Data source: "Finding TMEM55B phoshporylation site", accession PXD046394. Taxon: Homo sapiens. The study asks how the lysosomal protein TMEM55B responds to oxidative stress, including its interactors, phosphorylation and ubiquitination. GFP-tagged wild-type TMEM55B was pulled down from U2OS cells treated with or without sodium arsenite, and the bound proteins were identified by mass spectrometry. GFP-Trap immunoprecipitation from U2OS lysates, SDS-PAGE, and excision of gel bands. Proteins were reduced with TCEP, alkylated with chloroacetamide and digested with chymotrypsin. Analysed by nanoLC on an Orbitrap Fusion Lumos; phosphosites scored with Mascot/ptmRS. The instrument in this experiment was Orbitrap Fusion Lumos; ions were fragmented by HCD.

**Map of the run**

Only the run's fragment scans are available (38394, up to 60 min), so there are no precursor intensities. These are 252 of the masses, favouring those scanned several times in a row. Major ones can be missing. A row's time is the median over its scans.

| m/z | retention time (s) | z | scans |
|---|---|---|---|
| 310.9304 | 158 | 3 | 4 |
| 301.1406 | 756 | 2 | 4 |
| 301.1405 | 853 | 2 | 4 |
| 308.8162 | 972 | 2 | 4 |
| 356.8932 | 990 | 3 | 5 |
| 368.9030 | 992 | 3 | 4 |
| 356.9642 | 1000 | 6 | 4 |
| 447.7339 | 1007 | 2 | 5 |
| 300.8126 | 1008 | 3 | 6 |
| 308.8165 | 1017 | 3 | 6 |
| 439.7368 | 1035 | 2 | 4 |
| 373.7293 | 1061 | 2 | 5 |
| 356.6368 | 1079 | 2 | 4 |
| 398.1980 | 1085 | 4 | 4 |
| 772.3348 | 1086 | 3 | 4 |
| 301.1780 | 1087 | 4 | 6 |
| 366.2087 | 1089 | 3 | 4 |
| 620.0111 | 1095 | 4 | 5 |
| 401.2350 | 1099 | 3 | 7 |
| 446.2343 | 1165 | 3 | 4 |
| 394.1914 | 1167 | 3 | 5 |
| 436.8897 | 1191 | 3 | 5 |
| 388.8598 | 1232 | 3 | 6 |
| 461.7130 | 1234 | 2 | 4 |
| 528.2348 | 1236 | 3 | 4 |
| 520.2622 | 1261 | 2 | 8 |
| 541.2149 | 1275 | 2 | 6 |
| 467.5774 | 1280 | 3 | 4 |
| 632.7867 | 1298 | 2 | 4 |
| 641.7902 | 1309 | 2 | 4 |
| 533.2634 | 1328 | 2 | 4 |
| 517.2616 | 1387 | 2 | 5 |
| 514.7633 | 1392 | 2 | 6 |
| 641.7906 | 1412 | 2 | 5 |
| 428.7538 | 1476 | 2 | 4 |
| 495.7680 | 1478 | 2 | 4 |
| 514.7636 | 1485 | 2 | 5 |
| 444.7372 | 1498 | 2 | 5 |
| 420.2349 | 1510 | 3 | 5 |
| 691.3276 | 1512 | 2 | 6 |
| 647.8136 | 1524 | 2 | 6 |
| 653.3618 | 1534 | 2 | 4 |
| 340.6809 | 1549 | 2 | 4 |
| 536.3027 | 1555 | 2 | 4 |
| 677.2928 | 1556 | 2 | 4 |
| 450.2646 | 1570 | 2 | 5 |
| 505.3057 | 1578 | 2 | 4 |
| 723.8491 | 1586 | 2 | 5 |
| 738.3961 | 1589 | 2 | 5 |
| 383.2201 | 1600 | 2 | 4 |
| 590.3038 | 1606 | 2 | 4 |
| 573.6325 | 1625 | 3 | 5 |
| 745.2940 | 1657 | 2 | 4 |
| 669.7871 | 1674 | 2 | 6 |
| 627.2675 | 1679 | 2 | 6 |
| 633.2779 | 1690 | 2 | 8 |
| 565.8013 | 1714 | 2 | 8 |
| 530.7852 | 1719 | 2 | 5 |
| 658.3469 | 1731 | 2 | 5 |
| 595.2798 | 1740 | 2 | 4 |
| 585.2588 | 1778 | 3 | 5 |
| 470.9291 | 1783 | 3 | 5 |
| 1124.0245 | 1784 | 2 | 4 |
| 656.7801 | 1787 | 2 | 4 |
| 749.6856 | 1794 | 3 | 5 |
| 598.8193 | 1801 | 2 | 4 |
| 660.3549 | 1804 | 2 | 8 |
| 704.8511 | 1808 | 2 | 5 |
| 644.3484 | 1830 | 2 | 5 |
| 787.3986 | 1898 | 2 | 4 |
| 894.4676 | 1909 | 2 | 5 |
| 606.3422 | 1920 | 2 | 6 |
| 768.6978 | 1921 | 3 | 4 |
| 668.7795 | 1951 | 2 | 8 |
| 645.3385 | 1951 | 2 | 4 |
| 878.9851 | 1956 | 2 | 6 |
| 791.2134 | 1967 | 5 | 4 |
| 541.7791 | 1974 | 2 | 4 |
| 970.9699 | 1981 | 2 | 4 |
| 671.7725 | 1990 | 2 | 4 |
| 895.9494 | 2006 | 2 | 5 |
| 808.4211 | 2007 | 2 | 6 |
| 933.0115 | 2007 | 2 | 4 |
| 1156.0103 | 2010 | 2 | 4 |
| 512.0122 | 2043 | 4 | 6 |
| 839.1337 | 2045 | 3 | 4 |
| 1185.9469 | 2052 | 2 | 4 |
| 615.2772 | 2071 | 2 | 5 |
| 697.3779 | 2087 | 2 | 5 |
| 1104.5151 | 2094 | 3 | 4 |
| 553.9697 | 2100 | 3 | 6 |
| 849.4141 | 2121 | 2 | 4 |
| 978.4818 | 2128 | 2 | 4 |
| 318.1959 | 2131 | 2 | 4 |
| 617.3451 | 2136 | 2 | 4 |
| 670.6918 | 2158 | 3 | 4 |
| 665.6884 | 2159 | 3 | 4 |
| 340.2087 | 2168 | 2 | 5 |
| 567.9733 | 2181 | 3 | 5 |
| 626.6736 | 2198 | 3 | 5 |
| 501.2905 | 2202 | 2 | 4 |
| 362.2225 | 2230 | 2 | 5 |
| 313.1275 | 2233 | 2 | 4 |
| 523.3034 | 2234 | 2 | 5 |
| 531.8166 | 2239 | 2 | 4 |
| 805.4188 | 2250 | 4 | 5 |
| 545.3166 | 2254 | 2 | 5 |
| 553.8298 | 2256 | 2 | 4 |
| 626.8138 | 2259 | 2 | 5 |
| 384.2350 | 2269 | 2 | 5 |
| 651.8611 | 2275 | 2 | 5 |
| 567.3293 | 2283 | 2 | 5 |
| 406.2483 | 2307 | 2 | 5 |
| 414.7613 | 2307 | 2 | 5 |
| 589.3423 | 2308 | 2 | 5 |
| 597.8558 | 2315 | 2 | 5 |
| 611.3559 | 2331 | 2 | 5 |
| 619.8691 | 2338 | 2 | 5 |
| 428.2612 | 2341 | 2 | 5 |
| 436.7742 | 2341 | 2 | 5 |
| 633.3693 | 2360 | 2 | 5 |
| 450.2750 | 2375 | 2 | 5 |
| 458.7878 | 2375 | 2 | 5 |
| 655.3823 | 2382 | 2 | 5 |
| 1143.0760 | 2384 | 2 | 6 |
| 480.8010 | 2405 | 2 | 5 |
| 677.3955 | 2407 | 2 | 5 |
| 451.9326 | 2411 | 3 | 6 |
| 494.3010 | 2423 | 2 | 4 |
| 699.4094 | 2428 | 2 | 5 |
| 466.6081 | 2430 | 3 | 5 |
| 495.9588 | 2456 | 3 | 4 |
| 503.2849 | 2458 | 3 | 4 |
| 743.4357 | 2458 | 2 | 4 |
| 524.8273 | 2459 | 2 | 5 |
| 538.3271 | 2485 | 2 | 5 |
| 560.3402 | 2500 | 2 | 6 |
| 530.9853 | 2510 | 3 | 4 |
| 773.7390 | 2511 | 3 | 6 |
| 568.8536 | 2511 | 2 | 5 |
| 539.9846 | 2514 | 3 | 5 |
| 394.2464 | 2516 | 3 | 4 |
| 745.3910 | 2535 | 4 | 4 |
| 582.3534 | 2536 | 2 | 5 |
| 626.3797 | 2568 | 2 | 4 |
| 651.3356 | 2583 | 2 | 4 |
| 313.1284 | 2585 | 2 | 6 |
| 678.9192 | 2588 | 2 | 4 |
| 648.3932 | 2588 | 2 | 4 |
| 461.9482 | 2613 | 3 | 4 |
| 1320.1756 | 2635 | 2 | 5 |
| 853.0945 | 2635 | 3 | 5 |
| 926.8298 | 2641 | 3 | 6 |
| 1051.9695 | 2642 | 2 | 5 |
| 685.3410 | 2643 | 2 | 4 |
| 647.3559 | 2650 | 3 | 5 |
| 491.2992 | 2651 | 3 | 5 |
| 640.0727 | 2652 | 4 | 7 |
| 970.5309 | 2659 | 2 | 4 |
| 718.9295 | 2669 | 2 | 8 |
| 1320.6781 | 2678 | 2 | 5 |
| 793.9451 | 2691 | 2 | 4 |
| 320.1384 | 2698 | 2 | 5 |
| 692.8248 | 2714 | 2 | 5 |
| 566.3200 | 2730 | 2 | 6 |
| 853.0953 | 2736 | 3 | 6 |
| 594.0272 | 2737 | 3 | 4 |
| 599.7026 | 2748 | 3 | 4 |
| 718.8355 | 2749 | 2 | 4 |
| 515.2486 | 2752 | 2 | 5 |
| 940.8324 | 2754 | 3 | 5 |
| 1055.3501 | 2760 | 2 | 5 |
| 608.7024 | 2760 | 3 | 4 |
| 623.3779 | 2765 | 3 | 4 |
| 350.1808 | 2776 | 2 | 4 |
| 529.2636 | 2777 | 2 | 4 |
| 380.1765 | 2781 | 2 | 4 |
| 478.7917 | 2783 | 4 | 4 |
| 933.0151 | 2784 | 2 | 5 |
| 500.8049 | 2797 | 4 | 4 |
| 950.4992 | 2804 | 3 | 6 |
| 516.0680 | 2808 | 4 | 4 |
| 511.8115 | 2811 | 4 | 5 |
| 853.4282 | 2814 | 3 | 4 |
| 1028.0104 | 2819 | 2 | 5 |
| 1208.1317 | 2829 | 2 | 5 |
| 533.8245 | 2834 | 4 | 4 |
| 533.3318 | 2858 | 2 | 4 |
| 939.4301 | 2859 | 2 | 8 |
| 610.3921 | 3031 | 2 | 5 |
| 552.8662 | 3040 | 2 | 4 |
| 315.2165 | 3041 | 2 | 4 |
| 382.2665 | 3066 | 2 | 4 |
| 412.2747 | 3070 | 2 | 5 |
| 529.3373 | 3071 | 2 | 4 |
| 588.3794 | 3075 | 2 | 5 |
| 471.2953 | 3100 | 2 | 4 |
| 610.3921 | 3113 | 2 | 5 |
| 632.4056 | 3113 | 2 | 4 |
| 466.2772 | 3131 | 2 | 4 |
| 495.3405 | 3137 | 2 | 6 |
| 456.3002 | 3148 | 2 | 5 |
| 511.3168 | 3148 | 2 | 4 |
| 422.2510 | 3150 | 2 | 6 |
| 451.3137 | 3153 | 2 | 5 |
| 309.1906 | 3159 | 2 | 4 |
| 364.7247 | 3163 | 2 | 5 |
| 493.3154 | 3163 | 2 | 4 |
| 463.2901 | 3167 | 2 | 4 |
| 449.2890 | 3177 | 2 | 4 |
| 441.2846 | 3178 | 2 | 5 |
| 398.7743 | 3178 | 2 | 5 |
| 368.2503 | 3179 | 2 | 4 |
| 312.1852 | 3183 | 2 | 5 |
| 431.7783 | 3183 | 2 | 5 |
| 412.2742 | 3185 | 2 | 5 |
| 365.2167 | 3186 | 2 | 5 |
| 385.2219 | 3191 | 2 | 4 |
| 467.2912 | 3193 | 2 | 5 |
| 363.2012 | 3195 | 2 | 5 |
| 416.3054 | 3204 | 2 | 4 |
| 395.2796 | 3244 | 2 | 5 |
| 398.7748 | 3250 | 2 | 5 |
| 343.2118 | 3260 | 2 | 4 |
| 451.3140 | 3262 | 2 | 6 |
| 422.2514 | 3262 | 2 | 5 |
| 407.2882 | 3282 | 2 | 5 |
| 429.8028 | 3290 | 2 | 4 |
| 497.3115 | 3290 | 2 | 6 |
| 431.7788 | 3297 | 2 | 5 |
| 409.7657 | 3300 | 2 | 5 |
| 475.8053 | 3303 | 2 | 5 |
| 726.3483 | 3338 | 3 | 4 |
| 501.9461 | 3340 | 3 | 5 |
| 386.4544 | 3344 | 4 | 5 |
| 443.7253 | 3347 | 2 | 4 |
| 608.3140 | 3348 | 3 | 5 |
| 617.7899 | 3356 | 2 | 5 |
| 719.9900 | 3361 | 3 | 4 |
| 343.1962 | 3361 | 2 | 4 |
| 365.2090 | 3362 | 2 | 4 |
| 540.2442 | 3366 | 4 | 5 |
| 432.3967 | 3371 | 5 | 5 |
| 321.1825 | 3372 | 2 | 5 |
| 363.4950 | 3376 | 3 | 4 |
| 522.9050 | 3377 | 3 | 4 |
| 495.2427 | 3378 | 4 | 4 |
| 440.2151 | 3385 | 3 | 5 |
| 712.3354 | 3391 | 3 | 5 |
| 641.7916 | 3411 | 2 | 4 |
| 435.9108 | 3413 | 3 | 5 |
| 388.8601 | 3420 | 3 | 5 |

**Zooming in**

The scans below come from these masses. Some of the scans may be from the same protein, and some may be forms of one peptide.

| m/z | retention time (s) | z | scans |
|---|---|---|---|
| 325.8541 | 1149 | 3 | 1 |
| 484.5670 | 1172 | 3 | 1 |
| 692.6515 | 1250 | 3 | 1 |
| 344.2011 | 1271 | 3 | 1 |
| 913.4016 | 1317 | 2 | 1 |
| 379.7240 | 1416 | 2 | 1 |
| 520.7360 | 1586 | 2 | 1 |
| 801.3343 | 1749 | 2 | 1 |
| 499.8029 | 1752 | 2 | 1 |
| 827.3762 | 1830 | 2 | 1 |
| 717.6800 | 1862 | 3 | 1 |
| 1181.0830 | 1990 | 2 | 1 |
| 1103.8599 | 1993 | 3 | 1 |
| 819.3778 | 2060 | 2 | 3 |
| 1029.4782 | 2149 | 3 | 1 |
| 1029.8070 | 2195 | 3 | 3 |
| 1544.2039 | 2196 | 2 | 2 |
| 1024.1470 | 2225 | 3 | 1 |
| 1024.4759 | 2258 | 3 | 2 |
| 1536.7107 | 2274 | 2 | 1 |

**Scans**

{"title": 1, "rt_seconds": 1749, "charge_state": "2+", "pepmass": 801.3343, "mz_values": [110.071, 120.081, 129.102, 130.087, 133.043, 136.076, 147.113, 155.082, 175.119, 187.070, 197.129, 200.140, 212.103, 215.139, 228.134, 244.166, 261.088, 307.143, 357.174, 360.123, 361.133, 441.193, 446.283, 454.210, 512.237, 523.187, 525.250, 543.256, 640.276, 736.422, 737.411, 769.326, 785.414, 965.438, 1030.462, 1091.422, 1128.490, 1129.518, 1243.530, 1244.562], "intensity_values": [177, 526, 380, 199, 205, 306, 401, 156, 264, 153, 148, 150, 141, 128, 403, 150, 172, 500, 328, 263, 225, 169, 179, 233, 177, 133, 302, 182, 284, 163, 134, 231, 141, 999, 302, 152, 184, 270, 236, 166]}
Top candidate: NPM[Oxidation]DYPVEDAFC[Carbamidomethyl]K
Match confidence: almost certain
Other candidates: none
Protein: Retinoic acid-induced protein 3 (GPRC5A, Q8NFJ5)
What each peak is: 120.081 [imm. F]; 129.102 [y1-H2O+]; 130.087 [y1-NH3+]; 133.043 [imm. C(cam)]; 136.076 [imm. Y]; 147.113 [y1+]; 187.070 [int(DA)]; 197.129 [int(PV)]; 212.103 [b2+]; 307.143 [y2+]; 360.123 [int(PM[Oxidation]D)]; 454.210 [y3+]; 512.237 [int(PVEDA)]; 523.187 [int(PM[Oxidation]DY)]; 525.250 [y4+]; 640.276 [y5+]; 769.326 [y6+]; 965.438 [y8+]; 1243.530 [y10+]

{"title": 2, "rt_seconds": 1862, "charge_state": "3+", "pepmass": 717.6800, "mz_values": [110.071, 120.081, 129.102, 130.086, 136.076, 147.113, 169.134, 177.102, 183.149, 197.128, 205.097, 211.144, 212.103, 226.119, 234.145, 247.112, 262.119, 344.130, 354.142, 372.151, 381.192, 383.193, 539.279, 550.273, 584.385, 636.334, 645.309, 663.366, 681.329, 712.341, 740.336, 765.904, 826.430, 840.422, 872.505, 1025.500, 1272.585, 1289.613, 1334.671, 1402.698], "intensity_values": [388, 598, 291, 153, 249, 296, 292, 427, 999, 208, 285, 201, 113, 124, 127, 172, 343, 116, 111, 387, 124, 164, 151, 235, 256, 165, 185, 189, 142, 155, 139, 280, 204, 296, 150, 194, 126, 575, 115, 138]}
Top candidate: NPMDYPVEDAFC[Carbamidomethyl]KPQLVK
Match confidence: highly likely
Other candidates: none
Protein: Retinoic acid-induced protein 3 (GPRC5A, Q8NFJ5)
What each peak is: 120.081 [imm. F]; 129.102 [y1-H2O+]; 130.086 [y1-NH3+]; 136.076 [imm. Y]; 147.113 [y1+]; 212.103 [b2+]; 344.130 [int(PMD)]; 584.385 [y5+]; 765.904 [y13++]; 872.505 [y7+]; 1334.671 [y11+]
Probable co-eluting peptide: GFGFGQGAGALVHSE, 2+, precursor 717.35. Ions: 205.097 [b2+]; 262.119 [b3+]; 372.151 [y3+]; 840.422 [y9+]; 1025.500 [y11+]

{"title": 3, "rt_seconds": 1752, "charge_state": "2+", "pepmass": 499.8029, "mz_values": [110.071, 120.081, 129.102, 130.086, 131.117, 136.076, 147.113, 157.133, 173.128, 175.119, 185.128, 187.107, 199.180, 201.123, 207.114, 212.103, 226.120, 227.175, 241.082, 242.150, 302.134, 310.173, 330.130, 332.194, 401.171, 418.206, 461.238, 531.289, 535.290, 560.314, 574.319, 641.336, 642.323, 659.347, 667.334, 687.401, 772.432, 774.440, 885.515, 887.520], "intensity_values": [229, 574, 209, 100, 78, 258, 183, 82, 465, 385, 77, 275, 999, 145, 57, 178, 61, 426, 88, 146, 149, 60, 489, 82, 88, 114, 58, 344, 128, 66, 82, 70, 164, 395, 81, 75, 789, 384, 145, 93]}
Top candidate: LLLQLQDR
Match confidence: almost certain
Other candidates: none
Protein: Differentially expressed in FDCP 8 homolog (DEF8, Q6ZN54)
What each peak is: 175.119 [y1+]; 199.180 [a2+]; 227.175 [b2+]; 242.150 [int(LQ)]; 418.206 [y3+]; 531.289 [y4+]; 641.336 [y5-H2O+]; 642.323 [y5-NH3+]; 659.347 [y5+]; 772.432 [y6+]; 885.515 [y7+]

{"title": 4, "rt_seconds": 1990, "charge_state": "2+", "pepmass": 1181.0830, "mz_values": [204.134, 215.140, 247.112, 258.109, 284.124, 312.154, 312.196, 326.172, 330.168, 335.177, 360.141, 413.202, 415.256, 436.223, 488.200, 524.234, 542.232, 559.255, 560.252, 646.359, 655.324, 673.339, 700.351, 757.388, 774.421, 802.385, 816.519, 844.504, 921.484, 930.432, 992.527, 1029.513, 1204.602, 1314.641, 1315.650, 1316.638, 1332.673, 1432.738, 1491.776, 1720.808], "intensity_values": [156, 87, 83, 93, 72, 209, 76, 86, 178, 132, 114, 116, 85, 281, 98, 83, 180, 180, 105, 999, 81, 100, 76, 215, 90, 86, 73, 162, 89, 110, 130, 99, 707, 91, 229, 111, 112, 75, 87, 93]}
Top candidate: LSEITEEQVQPDAFQPITMGK
Match confidence: almost certain
Other candidates: none
Protein: Guanine nucleotide exchange factor subunit RIC1 (RIC1, Q4ADV7)
What each peak is: 204.134 [y2+]; 215.140 [int(IT)]; 258.109 [int(EQ)]; 284.124 [int(PDA)]; 312.154 [b3-H2O+]; 330.168 [b3+]; 335.177 [y3+]; 360.141 [int(TEE)]; 436.223 [y4+]; 488.200 [int(TEEQ)]; 559.255 [int(PDAFQ)]; 646.359 [y6+]; 655.324 [b6-H2O+]; 673.339 [b6+]; 757.388 [y7-NH3+]; 774.421 [y7+]; 802.385 [b7+]; 921.484 [y8+]; 930.432 [b8+]; 992.527 [y9+]; 1029.513 [b9+]; 1204.602 [y11+]; 1314.641 [y12-H2O+]; 1315.650 [y12-NH3+]; 1332.673 [y12+]

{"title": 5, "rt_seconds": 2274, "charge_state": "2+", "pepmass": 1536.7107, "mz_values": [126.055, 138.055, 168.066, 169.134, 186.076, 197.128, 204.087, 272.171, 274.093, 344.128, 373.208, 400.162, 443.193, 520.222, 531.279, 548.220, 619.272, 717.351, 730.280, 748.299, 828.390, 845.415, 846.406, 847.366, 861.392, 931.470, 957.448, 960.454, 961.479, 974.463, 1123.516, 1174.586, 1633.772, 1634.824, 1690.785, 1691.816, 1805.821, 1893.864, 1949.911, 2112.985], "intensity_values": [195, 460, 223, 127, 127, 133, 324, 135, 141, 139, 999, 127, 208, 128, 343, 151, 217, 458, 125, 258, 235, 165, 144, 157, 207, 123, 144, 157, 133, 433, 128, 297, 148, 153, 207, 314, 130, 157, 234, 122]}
Top candidate: VPMN[Deamidated]GFAELYGSNGPQSFTVEQWGTPEK at M+1
Match confidence: highly likely
Other candidates: none
Protein: E3 ubiquitin-protein ligase NEDD4 (NEDD4, P46934)
What each peak is: 169.134 [a2+]; 197.128 [b2+]; 344.128 [int(PMN[Deamidated])]; 373.208 [y3+]; 443.193 [b4+]; 531.279 [y5+]; 548.220 [int(PMN[Deamidated]GF)]; 717.351 [y6+]; 828.390 [y7-NH3+]; 845.415 [y7+]; 847.366 [b8+]; 957.448 [y8-NH3+]; 960.454 [b9+]; 974.463 [y8+]; 1123.516 [b10+]; 1174.586 [y10+]; 1633.772 [y14+]; 1690.785 [y15+]

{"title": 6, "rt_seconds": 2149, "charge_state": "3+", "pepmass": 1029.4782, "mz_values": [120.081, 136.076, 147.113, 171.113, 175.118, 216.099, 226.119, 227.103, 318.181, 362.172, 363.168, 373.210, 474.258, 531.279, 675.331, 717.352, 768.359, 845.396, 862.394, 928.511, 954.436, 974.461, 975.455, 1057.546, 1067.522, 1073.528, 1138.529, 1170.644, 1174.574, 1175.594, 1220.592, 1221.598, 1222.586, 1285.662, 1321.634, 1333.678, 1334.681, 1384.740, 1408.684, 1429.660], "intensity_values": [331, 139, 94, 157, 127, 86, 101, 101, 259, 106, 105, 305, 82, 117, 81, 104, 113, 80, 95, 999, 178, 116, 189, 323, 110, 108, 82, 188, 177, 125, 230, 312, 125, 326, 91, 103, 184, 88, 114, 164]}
Top candidate: VPM[Oxidation]NGFAELYGSNGPQSFTVEQWGTPEK
Match confidence: highly likely
Other candidates: none
Protein: E3 ubiquitin-protein ligase NEDD4 (NEDD4, P46934)
What each peak is: 120.081 [imm. F]; 136.076 [imm. Y]; 147.113 [y1+]; 363.168 [int(QSF)]; 373.210 [y3+]; 474.258 [y4+]; 531.279 [y5+]; 717.352 [y6+]; 974.461 [y8+]; 975.455 [b9+]; 1073.528 [y9+]; 1138.529 [b10+]; 1174.574 [y10+]; 1321.634 [y11+]; 1408.684 [y12+]

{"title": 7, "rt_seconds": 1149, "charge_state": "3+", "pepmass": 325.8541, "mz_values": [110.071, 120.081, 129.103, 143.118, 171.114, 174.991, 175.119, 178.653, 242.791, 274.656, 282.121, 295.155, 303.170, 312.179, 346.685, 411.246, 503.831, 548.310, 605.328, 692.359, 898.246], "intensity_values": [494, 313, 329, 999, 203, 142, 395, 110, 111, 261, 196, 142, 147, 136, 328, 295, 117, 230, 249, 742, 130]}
Top candidate: LGISGHVHR
Match confidence: almost certain
Other candidates: none
Protein: Solute carrier family 25 member 16 (SLC25A16, P16260)
What each peak is: 110.071 [imm. H]; 143.118 [a2+]; 171.114 [b2+]; 175.119 [y1+]; 274.656 [y4++]; 282.121 [int(SGH)]; 295.155 [y2-NH3+]; 303.170 [y5++]; 312.179 [y2+]; 346.685 [y6++]; 411.246 [y3+]; 548.310 [y4+]; 605.328 [y5+]; 692.359 [y6+]

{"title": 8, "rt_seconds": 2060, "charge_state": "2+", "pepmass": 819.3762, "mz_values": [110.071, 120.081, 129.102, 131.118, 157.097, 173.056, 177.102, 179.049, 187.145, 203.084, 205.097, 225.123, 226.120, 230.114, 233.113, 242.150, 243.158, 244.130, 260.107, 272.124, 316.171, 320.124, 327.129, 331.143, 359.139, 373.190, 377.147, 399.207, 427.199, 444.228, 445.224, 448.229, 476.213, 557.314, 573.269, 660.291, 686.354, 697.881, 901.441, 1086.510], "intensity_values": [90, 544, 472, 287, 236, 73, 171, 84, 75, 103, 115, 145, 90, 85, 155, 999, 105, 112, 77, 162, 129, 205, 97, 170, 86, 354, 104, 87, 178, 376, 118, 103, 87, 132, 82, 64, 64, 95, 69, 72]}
Top candidate: LQMAIENTQGFDGVD
Match confidence: almost certain
Other candidates: none
Protein: E3 ubiquitin-protein ligase NEDD4 (NEDD4, P46934)
What each peak is: 120.081 [imm. F]; 129.102 [int(GV-CO)]; 157.097 [int(GV)]; 173.056 [int(DG)]; 177.102 [int(GF-CO)]; 203.084 [int(MA)]; 205.097 [int(GF)]; 225.123 [b2-NH3+]; 230.114 [int(TQ)]; 233.113 [y2+]; 242.150 [b2+]; 260.107 [int(QM)]; 272.124 [y3-H2O+]; 316.171 [int(MAI)]; 320.124 [int(GFD)]; 331.143 [int(QMA)]; 373.190 [b3+]; 377.147 [int(GFDG)]; 427.199 [b4-NH3+]; 444.228 [b4+]; 557.314 [b5+]; 686.354 [b6+]; 901.441 [b8+]

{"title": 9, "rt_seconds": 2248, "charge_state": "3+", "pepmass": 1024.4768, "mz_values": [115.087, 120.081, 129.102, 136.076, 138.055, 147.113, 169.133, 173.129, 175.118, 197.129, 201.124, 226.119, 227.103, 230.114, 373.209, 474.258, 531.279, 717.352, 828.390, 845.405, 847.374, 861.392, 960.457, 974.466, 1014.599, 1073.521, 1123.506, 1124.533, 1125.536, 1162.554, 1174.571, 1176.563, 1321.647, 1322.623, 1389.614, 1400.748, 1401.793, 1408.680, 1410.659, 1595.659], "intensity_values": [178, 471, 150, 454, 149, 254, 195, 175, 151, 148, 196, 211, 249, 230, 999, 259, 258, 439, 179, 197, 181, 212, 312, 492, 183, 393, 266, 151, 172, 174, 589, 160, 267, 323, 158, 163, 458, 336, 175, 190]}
Compared with scan 6, the neutral mass is about 15.00 Da lighter. The peaks in common include that scan's y4+, y5+, y6+, y8+, y9+, y10+, y11+ and y12+. Moved by the same mass: scan 6's b9+ to 960.457, b10+ to 1123.506.
Top candidate: VPMN[Deamidated]GFAELYGSNGPQSFTVEQWGTPEK
Match confidence: highly likely
Other candidates: none
Protein: E3 ubiquitin-protein ligase NEDD4 (NEDD4, P46934)
What each peak is: 120.081 [imm. F]; 129.102 [y1-H2O+]; 136.076 [imm. Y]; 147.113 [y1+]; 169.133 [a2+]; 173.129 [int(TV-CO)]; 197.129 [b2+]; 201.124 [int(TV)]; 226.119 [int(PQ)]; 227.103 [int(PE)]; 373.209 [y3+]; 474.258 [y4+]; 531.279 [y5+]; 717.352 [y6+]; 828.390 [y7-NH3+]; 845.405 [y7+]; 847.374 [b8+]; 960.457 [b9+]; 974.466 [y8+]; 1073.521 [y9+]; 1123.506 [b10+]; 1174.571 [y10+]; 1321.647 [y11+]; 1408.680 [y12+]

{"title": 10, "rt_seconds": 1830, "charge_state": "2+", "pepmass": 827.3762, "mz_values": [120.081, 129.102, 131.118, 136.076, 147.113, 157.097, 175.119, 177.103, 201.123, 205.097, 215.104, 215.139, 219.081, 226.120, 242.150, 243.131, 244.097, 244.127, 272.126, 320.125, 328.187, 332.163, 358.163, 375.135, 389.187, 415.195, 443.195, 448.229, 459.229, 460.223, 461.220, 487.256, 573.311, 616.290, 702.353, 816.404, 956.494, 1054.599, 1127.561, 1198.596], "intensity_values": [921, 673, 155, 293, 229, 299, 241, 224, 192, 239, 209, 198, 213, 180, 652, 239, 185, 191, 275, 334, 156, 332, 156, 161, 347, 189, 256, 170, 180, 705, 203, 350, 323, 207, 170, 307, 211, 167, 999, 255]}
Relative to scan 8, this peptide measures about 16.00 Da heavier. Recurring here: that scan's b2+. Moved by the same mass: scan 8's b3+ to 389.187, b4+ to 460.223, b5+ to 573.311, b6+ to 702.353.
Top candidate: LQM[Oxidation]AIENTQGFDGVD
Match confidence: highly likely
Other candidates: none
Protein: E3 ubiquitin-protein ligase NEDD4 (NEDD4, P46934)
What each peak is: 120.081 [imm. F]; 215.104 [y2-H2O+]; 242.150 [b2+]; 272.126 [y3-H2O+]; 320.125 [int(GFD)]; 332.163 [int(M[Oxidation]AI)]; 389.187 [b3+]; 443.195 [b4-NH3+]; 460.223 [b4+]; 573.311 [b5+]; 702.353 [b6+]; 816.404 [b7+]
Probable co-eluting peptide: VDIEAPDVSLEGPEGK, 2+, precursor 827.91. Ions: 147.113 [y1+]; 328.187 [b3+]; 487.256 [y5+]; 1127.561 [y11+]; 1198.596 [y12+]

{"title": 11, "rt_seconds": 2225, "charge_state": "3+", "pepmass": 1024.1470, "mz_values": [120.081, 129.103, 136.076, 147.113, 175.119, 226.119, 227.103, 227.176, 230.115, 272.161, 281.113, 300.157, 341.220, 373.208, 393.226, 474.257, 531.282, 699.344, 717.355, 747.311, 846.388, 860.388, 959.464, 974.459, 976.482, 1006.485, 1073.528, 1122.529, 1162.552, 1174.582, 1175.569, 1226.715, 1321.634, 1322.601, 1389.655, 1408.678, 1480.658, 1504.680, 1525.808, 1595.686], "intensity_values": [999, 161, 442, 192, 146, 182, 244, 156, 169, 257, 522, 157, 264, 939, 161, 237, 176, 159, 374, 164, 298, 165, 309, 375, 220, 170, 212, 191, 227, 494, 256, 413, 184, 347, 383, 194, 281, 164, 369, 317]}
Against scan 9, this peptide measures about 0.99 Da lighter. Recurring here: that scan's y4+, y5+, y6+, y8+, y9+, y10+, y11+ and y12+. Shifted by that mass: scan 9's b8+ to 846.388, b9+ to 959.464, b10+ to 1122.529.
Top candidate: VPMNGFAELYGSNGPQSFTVEQWGTPEK
Match confidence: highly likely
Other candidates: none
Protein: E3 ubiquitin-protein ligase NEDD4 (NEDD4, P46934)
What each peak is: 120.081 [imm. F]; 129.103 [y1-H2O+]; 136.076 [imm. Y]; 147.113 [y1+]; 226.119 [int(PQ)]; 227.103 [int(PE)]; 373.208 [y3+]; 474.257 [y4+]; 531.282 [y5+]; 699.344 [y6-H2O+]; 717.355 [y6+]; 846.388 [b8+]; 959.464 [b9+]; 974.459 [y8+]; 1073.528 [y9+]; 1122.529 [b10+]; 1174.582 [y10+]; 1321.634 [y11+]; 1408.678 [y12+]

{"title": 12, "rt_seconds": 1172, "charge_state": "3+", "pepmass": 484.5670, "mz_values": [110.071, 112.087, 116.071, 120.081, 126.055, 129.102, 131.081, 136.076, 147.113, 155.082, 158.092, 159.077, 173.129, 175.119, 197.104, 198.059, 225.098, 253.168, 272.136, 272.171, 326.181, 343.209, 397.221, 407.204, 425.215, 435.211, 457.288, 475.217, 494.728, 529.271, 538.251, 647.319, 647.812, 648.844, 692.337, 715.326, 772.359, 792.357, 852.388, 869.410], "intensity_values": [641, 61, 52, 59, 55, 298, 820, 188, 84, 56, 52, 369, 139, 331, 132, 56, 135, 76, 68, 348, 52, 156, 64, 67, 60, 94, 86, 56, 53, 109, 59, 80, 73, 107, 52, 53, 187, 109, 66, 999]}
Top candidate: SASLSHPGGEGEPAR
Match confidence: almost certain
Other candidates: none
Protein: Protein Shroom1 (SHROOM1, Q2M3G4)
What each peak is: 110.071 [imm. H]; 112.087 [imm. R-NH3]; 131.081 [a2+]; 155.082 [int(PG)]; 158.092 [y1-NH3+]; 159.077 [b2+]; 175.119 [y1+]; 197.104 [int(SH-CO)]; 225.098 [int(SH)]; 326.181 [y3-NH3+]; 343.209 [y3+]; 425.215 [int(SLSH)]; 435.211 [y9++]; 494.728 [y10-H2O++]; 529.271 [y5+]; 538.251 [y11-H2O++]; 647.319 [y13++]; 715.326 [y7+]; 772.359 [y8+]; 852.388 [y9-NH3+]; 869.410 [y9+]

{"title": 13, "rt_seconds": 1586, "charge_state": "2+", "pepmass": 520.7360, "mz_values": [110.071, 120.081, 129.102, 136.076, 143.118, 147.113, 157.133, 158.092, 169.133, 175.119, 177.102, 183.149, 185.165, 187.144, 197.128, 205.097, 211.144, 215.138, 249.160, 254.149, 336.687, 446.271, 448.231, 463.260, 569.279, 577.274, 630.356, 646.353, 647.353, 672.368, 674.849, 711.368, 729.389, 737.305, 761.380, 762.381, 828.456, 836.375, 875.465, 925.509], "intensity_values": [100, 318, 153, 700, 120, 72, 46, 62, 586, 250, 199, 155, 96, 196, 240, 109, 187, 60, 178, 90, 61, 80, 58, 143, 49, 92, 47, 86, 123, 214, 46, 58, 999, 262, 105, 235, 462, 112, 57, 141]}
Top candidate: GFVC[Carbamidomethyl]ELC[Carbamidomethyl]R
Match confidence: almost certain
Other candidates: none
Protein: Differentially expressed in FDCP 8 homolog (DEF8, Q6ZN54)
What each peak is: 120.081 [imm. F]; 158.092 [y1-NH3+]; 175.119 [y1+]; 177.102 [a2+]; 205.097 [b2+]; 448.231 [y3+]; 577.274 [y4+]; 737.305 [y5+]; 836.375 [y6+]
Probable co-eluting peptide: IPVGPETLGR, 2+, precursor 519.80. Ions: 211.144 [b2+]; 446.271 [y4+]; 672.368 [y6+]; 729.389 [y7+]; 828.456 [y8+]; 925.509 [y9+]

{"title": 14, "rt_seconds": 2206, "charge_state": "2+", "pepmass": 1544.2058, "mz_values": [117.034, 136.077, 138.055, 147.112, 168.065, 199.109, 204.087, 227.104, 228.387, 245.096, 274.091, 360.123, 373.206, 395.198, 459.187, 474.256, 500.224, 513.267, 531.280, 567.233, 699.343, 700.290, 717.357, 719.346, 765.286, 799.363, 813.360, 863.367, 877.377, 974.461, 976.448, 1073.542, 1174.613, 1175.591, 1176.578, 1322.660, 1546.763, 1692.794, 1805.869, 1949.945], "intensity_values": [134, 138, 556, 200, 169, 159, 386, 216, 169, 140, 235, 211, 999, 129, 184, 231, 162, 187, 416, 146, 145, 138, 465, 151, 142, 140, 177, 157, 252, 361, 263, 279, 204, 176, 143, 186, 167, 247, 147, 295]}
Compared with scan 6, the neutral mass is about 0.98 Da heavier. The peaks in common include scan 6's y1+, y3+, y4+, y5+, y6+, y8+ and y9+. Moved by the same mass: scan 6's b9+ to 976.448.
Top candidate: VPM[Oxidation]N[Deamidated]GFAELYGSNGPQSFTVEQWGTPEK
Match confidence: highly likely
Other candidates: none
Protein: E3 ubiquitin-protein ligase NEDD4 (NEDD4, P46934)
What each peak is: 136.077 [imm. Y]; 147.112 [y1+]; 199.109 [int(TP)]; 227.104 [int(PE)]; 245.096 [int(PM[Oxidation])]; 360.123 [int(PM[Oxidation]N[Deamidated])]; 373.206 [y3+]; 459.187 [b4+]; 474.256 [y4+]; 513.267 [y5-H2O+]; 531.280 [y5+]; 699.343 [y6-H2O+]; 717.357 [y6+]; 799.363 [b8-CH4SO+]; 863.367 [b8+]; 974.461 [y8+]; 976.448 [b9+]; 1073.542 [y9+]

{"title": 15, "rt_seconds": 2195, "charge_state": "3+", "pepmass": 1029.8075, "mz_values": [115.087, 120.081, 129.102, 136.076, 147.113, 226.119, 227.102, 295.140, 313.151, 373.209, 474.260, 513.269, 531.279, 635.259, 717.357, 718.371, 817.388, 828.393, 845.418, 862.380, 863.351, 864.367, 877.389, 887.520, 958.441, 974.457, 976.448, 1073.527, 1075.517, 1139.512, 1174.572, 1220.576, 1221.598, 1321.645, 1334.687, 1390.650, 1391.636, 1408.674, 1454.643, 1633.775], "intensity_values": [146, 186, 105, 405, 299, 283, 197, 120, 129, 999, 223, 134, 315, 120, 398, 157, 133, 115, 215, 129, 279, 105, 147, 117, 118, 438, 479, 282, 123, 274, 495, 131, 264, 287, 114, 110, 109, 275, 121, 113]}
Same neutral mass as scan 14, at another charge and at about the same time. The peaks in common include that scan's b9+, y1+, y3+, y4+, y5+, y6+, y8+ and y9+.
Top candidate: VPM[Oxidation]N[Deamidated]GFAELYGSNGPQSFTVEQWGTPEK
Match confidence: highly likely
Other candidates: none
Protein: E3 ubiquitin-protein ligase NEDD4 (NEDD4, P46934)
What each peak is: 120.081 [imm. F]; 129.102 [y1-H2O+]; 136.076 [imm. Y]; 147.113 [y1+]; 226.119 [int(PQ)]; 227.102 [int(PE)]; 295.140 [int(PQS-H2O)]; 313.151 [int(PQS)]; 373.209 [y3+]; 474.260 [y4+]; 513.269 [y5-H2O+]; 531.279 [y5+]; 717.357 [y6+]; 817.388 [y14++]; 828.393 [y7-NH3+]; 845.418 [y7+]; 863.351 [b8+]; 958.441 [b9-H2O+]; 974.457 [y8+]; 976.448 [b9+]; 1073.527 [y9+]; 1075.517 [b10-CH4SO+]; 1139.512 [b10+]; 1174.572 [y10+]; 1321.645 [y11+]; 1390.650 [y12-H2O+]; 1391.636 [y12-NH3+]; 1408.674 [y12+]; 1454.643 [b14+]; 1633.775 [y14+]

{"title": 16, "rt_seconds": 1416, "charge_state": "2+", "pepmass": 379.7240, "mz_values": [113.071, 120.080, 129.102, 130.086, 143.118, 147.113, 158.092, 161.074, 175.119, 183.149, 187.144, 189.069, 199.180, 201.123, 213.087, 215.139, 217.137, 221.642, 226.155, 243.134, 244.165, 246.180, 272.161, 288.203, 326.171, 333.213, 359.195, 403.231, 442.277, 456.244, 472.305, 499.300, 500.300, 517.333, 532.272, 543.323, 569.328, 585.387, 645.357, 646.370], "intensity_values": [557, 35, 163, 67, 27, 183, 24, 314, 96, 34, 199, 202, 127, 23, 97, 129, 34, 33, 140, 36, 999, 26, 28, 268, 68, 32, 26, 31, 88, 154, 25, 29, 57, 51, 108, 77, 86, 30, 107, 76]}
Top candidate: LTGSPGVK
Match confidence: almost certain
Other candidates: none
Protein: HEAT repeat-containing protein 5A (HEATR5A, Q86XA9)
What each peak is: 129.102 [y1-H2O+]; 130.086 [y1-NH3+]; 147.113 [y1+]; 187.144 [a2+]; 215.139 [b2+]; 244.165 [a3+]; 246.180 [y2+]; 272.161 [b3+]; 359.195 [b4+]; 456.244 [b5+]; 645.357 [y7+]

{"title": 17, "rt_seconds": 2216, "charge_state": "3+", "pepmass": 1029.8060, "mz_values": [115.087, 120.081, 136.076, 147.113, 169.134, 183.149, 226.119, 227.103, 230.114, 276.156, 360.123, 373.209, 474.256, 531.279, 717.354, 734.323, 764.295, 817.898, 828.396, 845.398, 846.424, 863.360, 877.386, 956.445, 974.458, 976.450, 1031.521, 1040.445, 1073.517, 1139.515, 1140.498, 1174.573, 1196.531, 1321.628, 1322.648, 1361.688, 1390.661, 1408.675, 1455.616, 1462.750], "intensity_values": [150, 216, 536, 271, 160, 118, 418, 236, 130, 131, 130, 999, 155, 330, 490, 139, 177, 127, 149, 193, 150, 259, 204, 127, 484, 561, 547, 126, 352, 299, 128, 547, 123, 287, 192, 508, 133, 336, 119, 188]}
Same neutral mass as scan 14, in a different charge state and at about the same time. Shared peaks include scan 14's b8+, b9+, y1+, y3+, y4+, y5+, y6+ and y8+.
Top candidate: VPM[Oxidation]N[Deamidated]GFAELYGSNGPQSFTVEQWGTPEK
Match confidence: highly likely
Other candidates: none
Protein: E3 ubiquitin-protein ligase NEDD4 (NEDD4, P46934)
What each peak is: 120.081 [imm. F]; 136.076 [imm. Y]; 147.113 [y1+]; 169.134 [a2+]; 226.119 [int(PQ)]; 227.103 [int(PE)]; 276.156 [y2+]; 360.123 [int(PM[Oxidation]N[Deamidated])]; 373.209 [y3+]; 474.256 [y4+]; 531.279 [y5+]; 717.354 [y6+]; 734.323 [b7+]; 828.396 [y7-NH3+]; 863.360 [b8+]; 956.445 [y8-H2O+]; 974.458 [y8+]; 976.450 [b9+]; 1073.517 [y9+]; 1139.515 [b10+]; 1174.573 [y10+]; 1196.531 [b11+]; 1321.628 [y11+]; 1390.661 [y12-H2O+]; 1408.675 [y12+]

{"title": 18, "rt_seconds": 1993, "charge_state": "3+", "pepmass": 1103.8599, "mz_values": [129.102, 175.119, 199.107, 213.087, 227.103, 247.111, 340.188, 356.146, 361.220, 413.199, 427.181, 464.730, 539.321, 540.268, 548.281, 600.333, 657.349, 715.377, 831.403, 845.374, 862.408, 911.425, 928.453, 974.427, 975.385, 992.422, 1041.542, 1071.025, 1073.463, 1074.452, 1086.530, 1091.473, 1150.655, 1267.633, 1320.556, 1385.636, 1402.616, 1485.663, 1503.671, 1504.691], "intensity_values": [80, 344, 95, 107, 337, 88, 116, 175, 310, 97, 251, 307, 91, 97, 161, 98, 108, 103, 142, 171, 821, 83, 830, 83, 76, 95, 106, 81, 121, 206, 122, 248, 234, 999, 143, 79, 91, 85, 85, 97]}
Top candidate: QHEQGPGEEVPDVTPEEALPELPPGEPEFR
Match confidence: highly likely
Other candidates: none
Protein: Differentially expressed in FDCP 8 homolog (DEF8, Q6ZN54)
What each peak is: 175.119 [y1+]; 199.107 [int(TP)]; 213.087 [int(PD)]; 227.103 [int(PE)]; 340.188 [int(LPE)]; 356.146 [int(PEE)]; 427.181 [int(PEEA)]; 464.730 [y8++]; 540.268 [int(PEEAL)]; 548.281 [y4+]; 831.403 [y7+]; 911.425 [y8-NH3+]; 928.453 [y8+]; 975.385 [b9-NH3+]; 992.422 [b9+]; 1041.542 [y9+]; 1073.463 [b10-H2O+]; 1074.452 [b10-NH3+]; 1091.473 [b10+]; 1267.633 [y11+]; 1385.636 [y26-NH3++]; 1402.616 [b13+]; 1485.663 [b14-H2O+]; 1503.671 [b14+]

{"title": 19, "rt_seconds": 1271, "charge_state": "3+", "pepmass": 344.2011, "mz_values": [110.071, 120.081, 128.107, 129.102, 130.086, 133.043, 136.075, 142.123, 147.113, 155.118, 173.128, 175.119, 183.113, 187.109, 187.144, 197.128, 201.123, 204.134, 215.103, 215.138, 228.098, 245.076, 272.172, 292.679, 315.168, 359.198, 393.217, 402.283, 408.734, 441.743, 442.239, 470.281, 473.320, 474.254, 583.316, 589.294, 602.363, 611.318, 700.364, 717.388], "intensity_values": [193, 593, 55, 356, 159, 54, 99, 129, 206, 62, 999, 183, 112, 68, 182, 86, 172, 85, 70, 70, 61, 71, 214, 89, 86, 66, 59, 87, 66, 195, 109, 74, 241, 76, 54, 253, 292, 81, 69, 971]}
Top candidate: LTVDEAVRK
Match confidence: almost certain
Other candidates: none
Protein: Plectin (PLEC, Q15149)
What each peak is: 129.102 [y1-H2O+]; 130.086 [y1-NH3+]; 147.113 [y1+]; 187.144 [a2+]; 197.128 [b2-H2O+]; 215.138 [b2+]; 292.679 [y5-H2O++]; 359.198 [y6++]; 402.283 [y3+]; 408.734 [y7++]; 473.320 [y4+]; 602.363 [y5+]; 700.364 [y6-NH3+]; 717.388 [y6+]

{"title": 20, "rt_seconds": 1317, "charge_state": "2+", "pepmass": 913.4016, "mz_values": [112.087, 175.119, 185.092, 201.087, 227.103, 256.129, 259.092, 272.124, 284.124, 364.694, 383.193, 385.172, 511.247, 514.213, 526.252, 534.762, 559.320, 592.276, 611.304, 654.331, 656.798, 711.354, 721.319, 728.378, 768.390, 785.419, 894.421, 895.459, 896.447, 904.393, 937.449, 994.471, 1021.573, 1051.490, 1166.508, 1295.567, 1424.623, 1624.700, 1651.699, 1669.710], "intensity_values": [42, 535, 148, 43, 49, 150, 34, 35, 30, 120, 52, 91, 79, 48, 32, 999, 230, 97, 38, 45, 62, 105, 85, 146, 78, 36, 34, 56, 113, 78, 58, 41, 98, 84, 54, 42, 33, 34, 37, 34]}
Top candidate: [Acetyl]-AAAEEEDGGPEGPNRER
Match confidence: almost certain
Other candidates: none
Protein: E3 ubiquitin-protein ligase RNF5 (RNF5, Q99942)
What each peak is: 112.087 [imm. R-NH3]; 175.119 [y1+]; 185.092 [b2+]; 201.087 [int(AE)]; 227.103 [int(PE)]; 256.129 [b3+]; 259.092 [int(EE)]; 272.124 [int(AAE)]; 284.124 [int(GPE)]; 385.172 [b4+]; 514.213 [b5+]; 526.252 [y10-NH3++]; 534.762 [y10++]; 592.276 [y11++]; 654.331 [y5-NH3+]; 656.798 [y12++]; 711.354 [y6-NH3+]; 721.319 [y13++]; 728.378 [y6+]; 904.393 [p-H2O++]; 937.449 [y8-NH3+]; 994.471 [y9-NH3+]; 1051.490 [y10-NH3+]; 1166.508 [y11-NH3+]; 1295.567 [y12-NH3+]

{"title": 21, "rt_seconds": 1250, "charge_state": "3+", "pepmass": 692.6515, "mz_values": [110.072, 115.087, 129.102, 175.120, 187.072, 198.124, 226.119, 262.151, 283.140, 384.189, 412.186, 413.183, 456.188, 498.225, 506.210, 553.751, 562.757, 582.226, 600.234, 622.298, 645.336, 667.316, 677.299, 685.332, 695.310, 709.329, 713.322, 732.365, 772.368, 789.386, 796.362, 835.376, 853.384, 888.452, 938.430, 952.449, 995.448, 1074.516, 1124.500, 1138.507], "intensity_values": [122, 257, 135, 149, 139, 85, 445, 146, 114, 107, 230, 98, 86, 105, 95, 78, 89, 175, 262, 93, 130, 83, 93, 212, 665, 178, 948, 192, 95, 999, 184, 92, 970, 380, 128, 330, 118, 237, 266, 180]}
Top candidate: GSSSHGSIPQGEVGSSNM[Oxidation]VSR
Match confidence: almost certain
Other candidates: none
Protein: Guanine nucleotide exchange factor subunit RIC1 (RIC1, Q4ADV7)
What each peak is: 110.072 [imm. H]; 175.120 [y1+]; 187.072 [int(GE)]; 198.124 [int(PQ-CO)]; 226.119 [int(PQ)]; 262.151 [y2+]; 283.140 [int(PQG)]; 412.186 [int(PQGE)]; 456.188 [b5+]; 498.225 [b11++]; 553.751 [b12-H2O++]; 562.757 [b12++]; 582.226 [b7-H2O+]; 600.234 [b7+]; 622.298 [y5+]; 645.336 [y6-CH4SO+]; 695.310 [b8-H2O+]; 709.329 [y6+]; 713.322 [b8+]; 732.365 [y7-CH4SO+]; 789.386 [y8-CH4SO+]; 796.362 [y7+]; 835.376 [y8-H2O+]; 853.384 [y8+]; 888.452 [y9-CH4SO+]; 938.430 [b10+]; 952.449 [y9+]; 995.448 [b11+]; 1074.516 [y11-CH4SO+]; 1124.500 [b12+]; 1138.507 [y11+]

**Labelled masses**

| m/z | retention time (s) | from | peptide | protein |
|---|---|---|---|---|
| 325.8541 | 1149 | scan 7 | LGISGHVHR | SLC25A16 |
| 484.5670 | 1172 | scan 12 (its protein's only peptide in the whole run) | SASLSHPGGEGEPAR | SHROOM1 (rests on one peptide) |
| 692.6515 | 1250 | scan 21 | GSSSHGSIPQGEVGSSNM[Oxidation]VSR | RIC1 |
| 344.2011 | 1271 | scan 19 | LTVDEAVRK | PLEC |
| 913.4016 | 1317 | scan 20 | [Acetyl]-AAAEEEDGGPEGPNRER | RNF5 |
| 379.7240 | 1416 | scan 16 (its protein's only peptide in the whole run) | LTGSPGVK | HEATR5A (rests on one peptide) |
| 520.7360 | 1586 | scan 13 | GFVC[Carbamidomethyl]ELC[Carbamidomethyl]R | DEF8 |
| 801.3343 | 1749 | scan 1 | NPM[Oxidation]DYPVEDAFC[Carbamidomethyl]K | GPRC5A |
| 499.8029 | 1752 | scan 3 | LLLQLQDR | DEF8 |
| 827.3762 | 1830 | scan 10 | LQM[Oxidation]AIENTQGFDGVD | NEDD4 |
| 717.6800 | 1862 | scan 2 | NPMDYPVEDAFC[Carbamidomethyl]KPQLVK | GPRC5A |
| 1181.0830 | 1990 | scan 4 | LSEITEEQVQPDAFQPITMGK | RIC1 |
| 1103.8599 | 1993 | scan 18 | QHEQGPGEEVPDVTPEEALPELPPGEPEFR | DEF8 |
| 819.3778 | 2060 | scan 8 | LQMAIENTQGFDGVD | NEDD4 |
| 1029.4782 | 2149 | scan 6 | VPM[Oxidation]NGFAELYGSNGPQSFTVEQWGTPEK | NEDD4 |
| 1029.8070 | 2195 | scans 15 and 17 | VPM[Oxidation]N[Deamidated]GFAELYGSNGPQSFTVEQWGTPEK | NEDD4 |
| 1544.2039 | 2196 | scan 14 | VPM[Oxidation]N[Deamidated]GFAELYGSNGPQSFTVEQWGTPEK | NEDD4 |
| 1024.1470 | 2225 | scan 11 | VPMNGFAELYGSNGPQSFTVEQWGTPEK | NEDD4 |
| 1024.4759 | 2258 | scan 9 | VPMN[Deamidated]GFAELYGSNGPQSFTVEQWGTPEK | NEDD4 |
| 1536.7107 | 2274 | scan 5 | VPMN[Deamidated]GFAELYGSNGPQSFTVEQWGTPEK at M+1 | NEDD4 |

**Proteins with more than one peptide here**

- Scans 1 and 2: 2 peptides of Retinoic acid-induced protein 3 (GPRC5A, Q8NFJ5). These scans cover residues 273-290 of its 357 residues.
- Scans 3, 13 and 18: 3 peptides of Differentially expressed in FDCP 8 homolog (DEF8, Q6ZN54). These scans cover residues 87-116, 392-399 and 448-455 of its 512 residues.
- Scans 4 and 21: 2 peptides of Guanine nucleotide exchange factor subunit RIC1 (RIC1, Q4ADV7). These scans cover residues 1345-1365 and 1379-1399 of its 1423 residues.
- Scans 5, 6, 8, 9, 10, 11, 14, 15 and 17: 2 peptides of E3 ubiquitin-protein ligase NEDD4 (NEDD4, P46934). These scans cover residues 1252-1279 and 1305-1319 of its 1319 residues.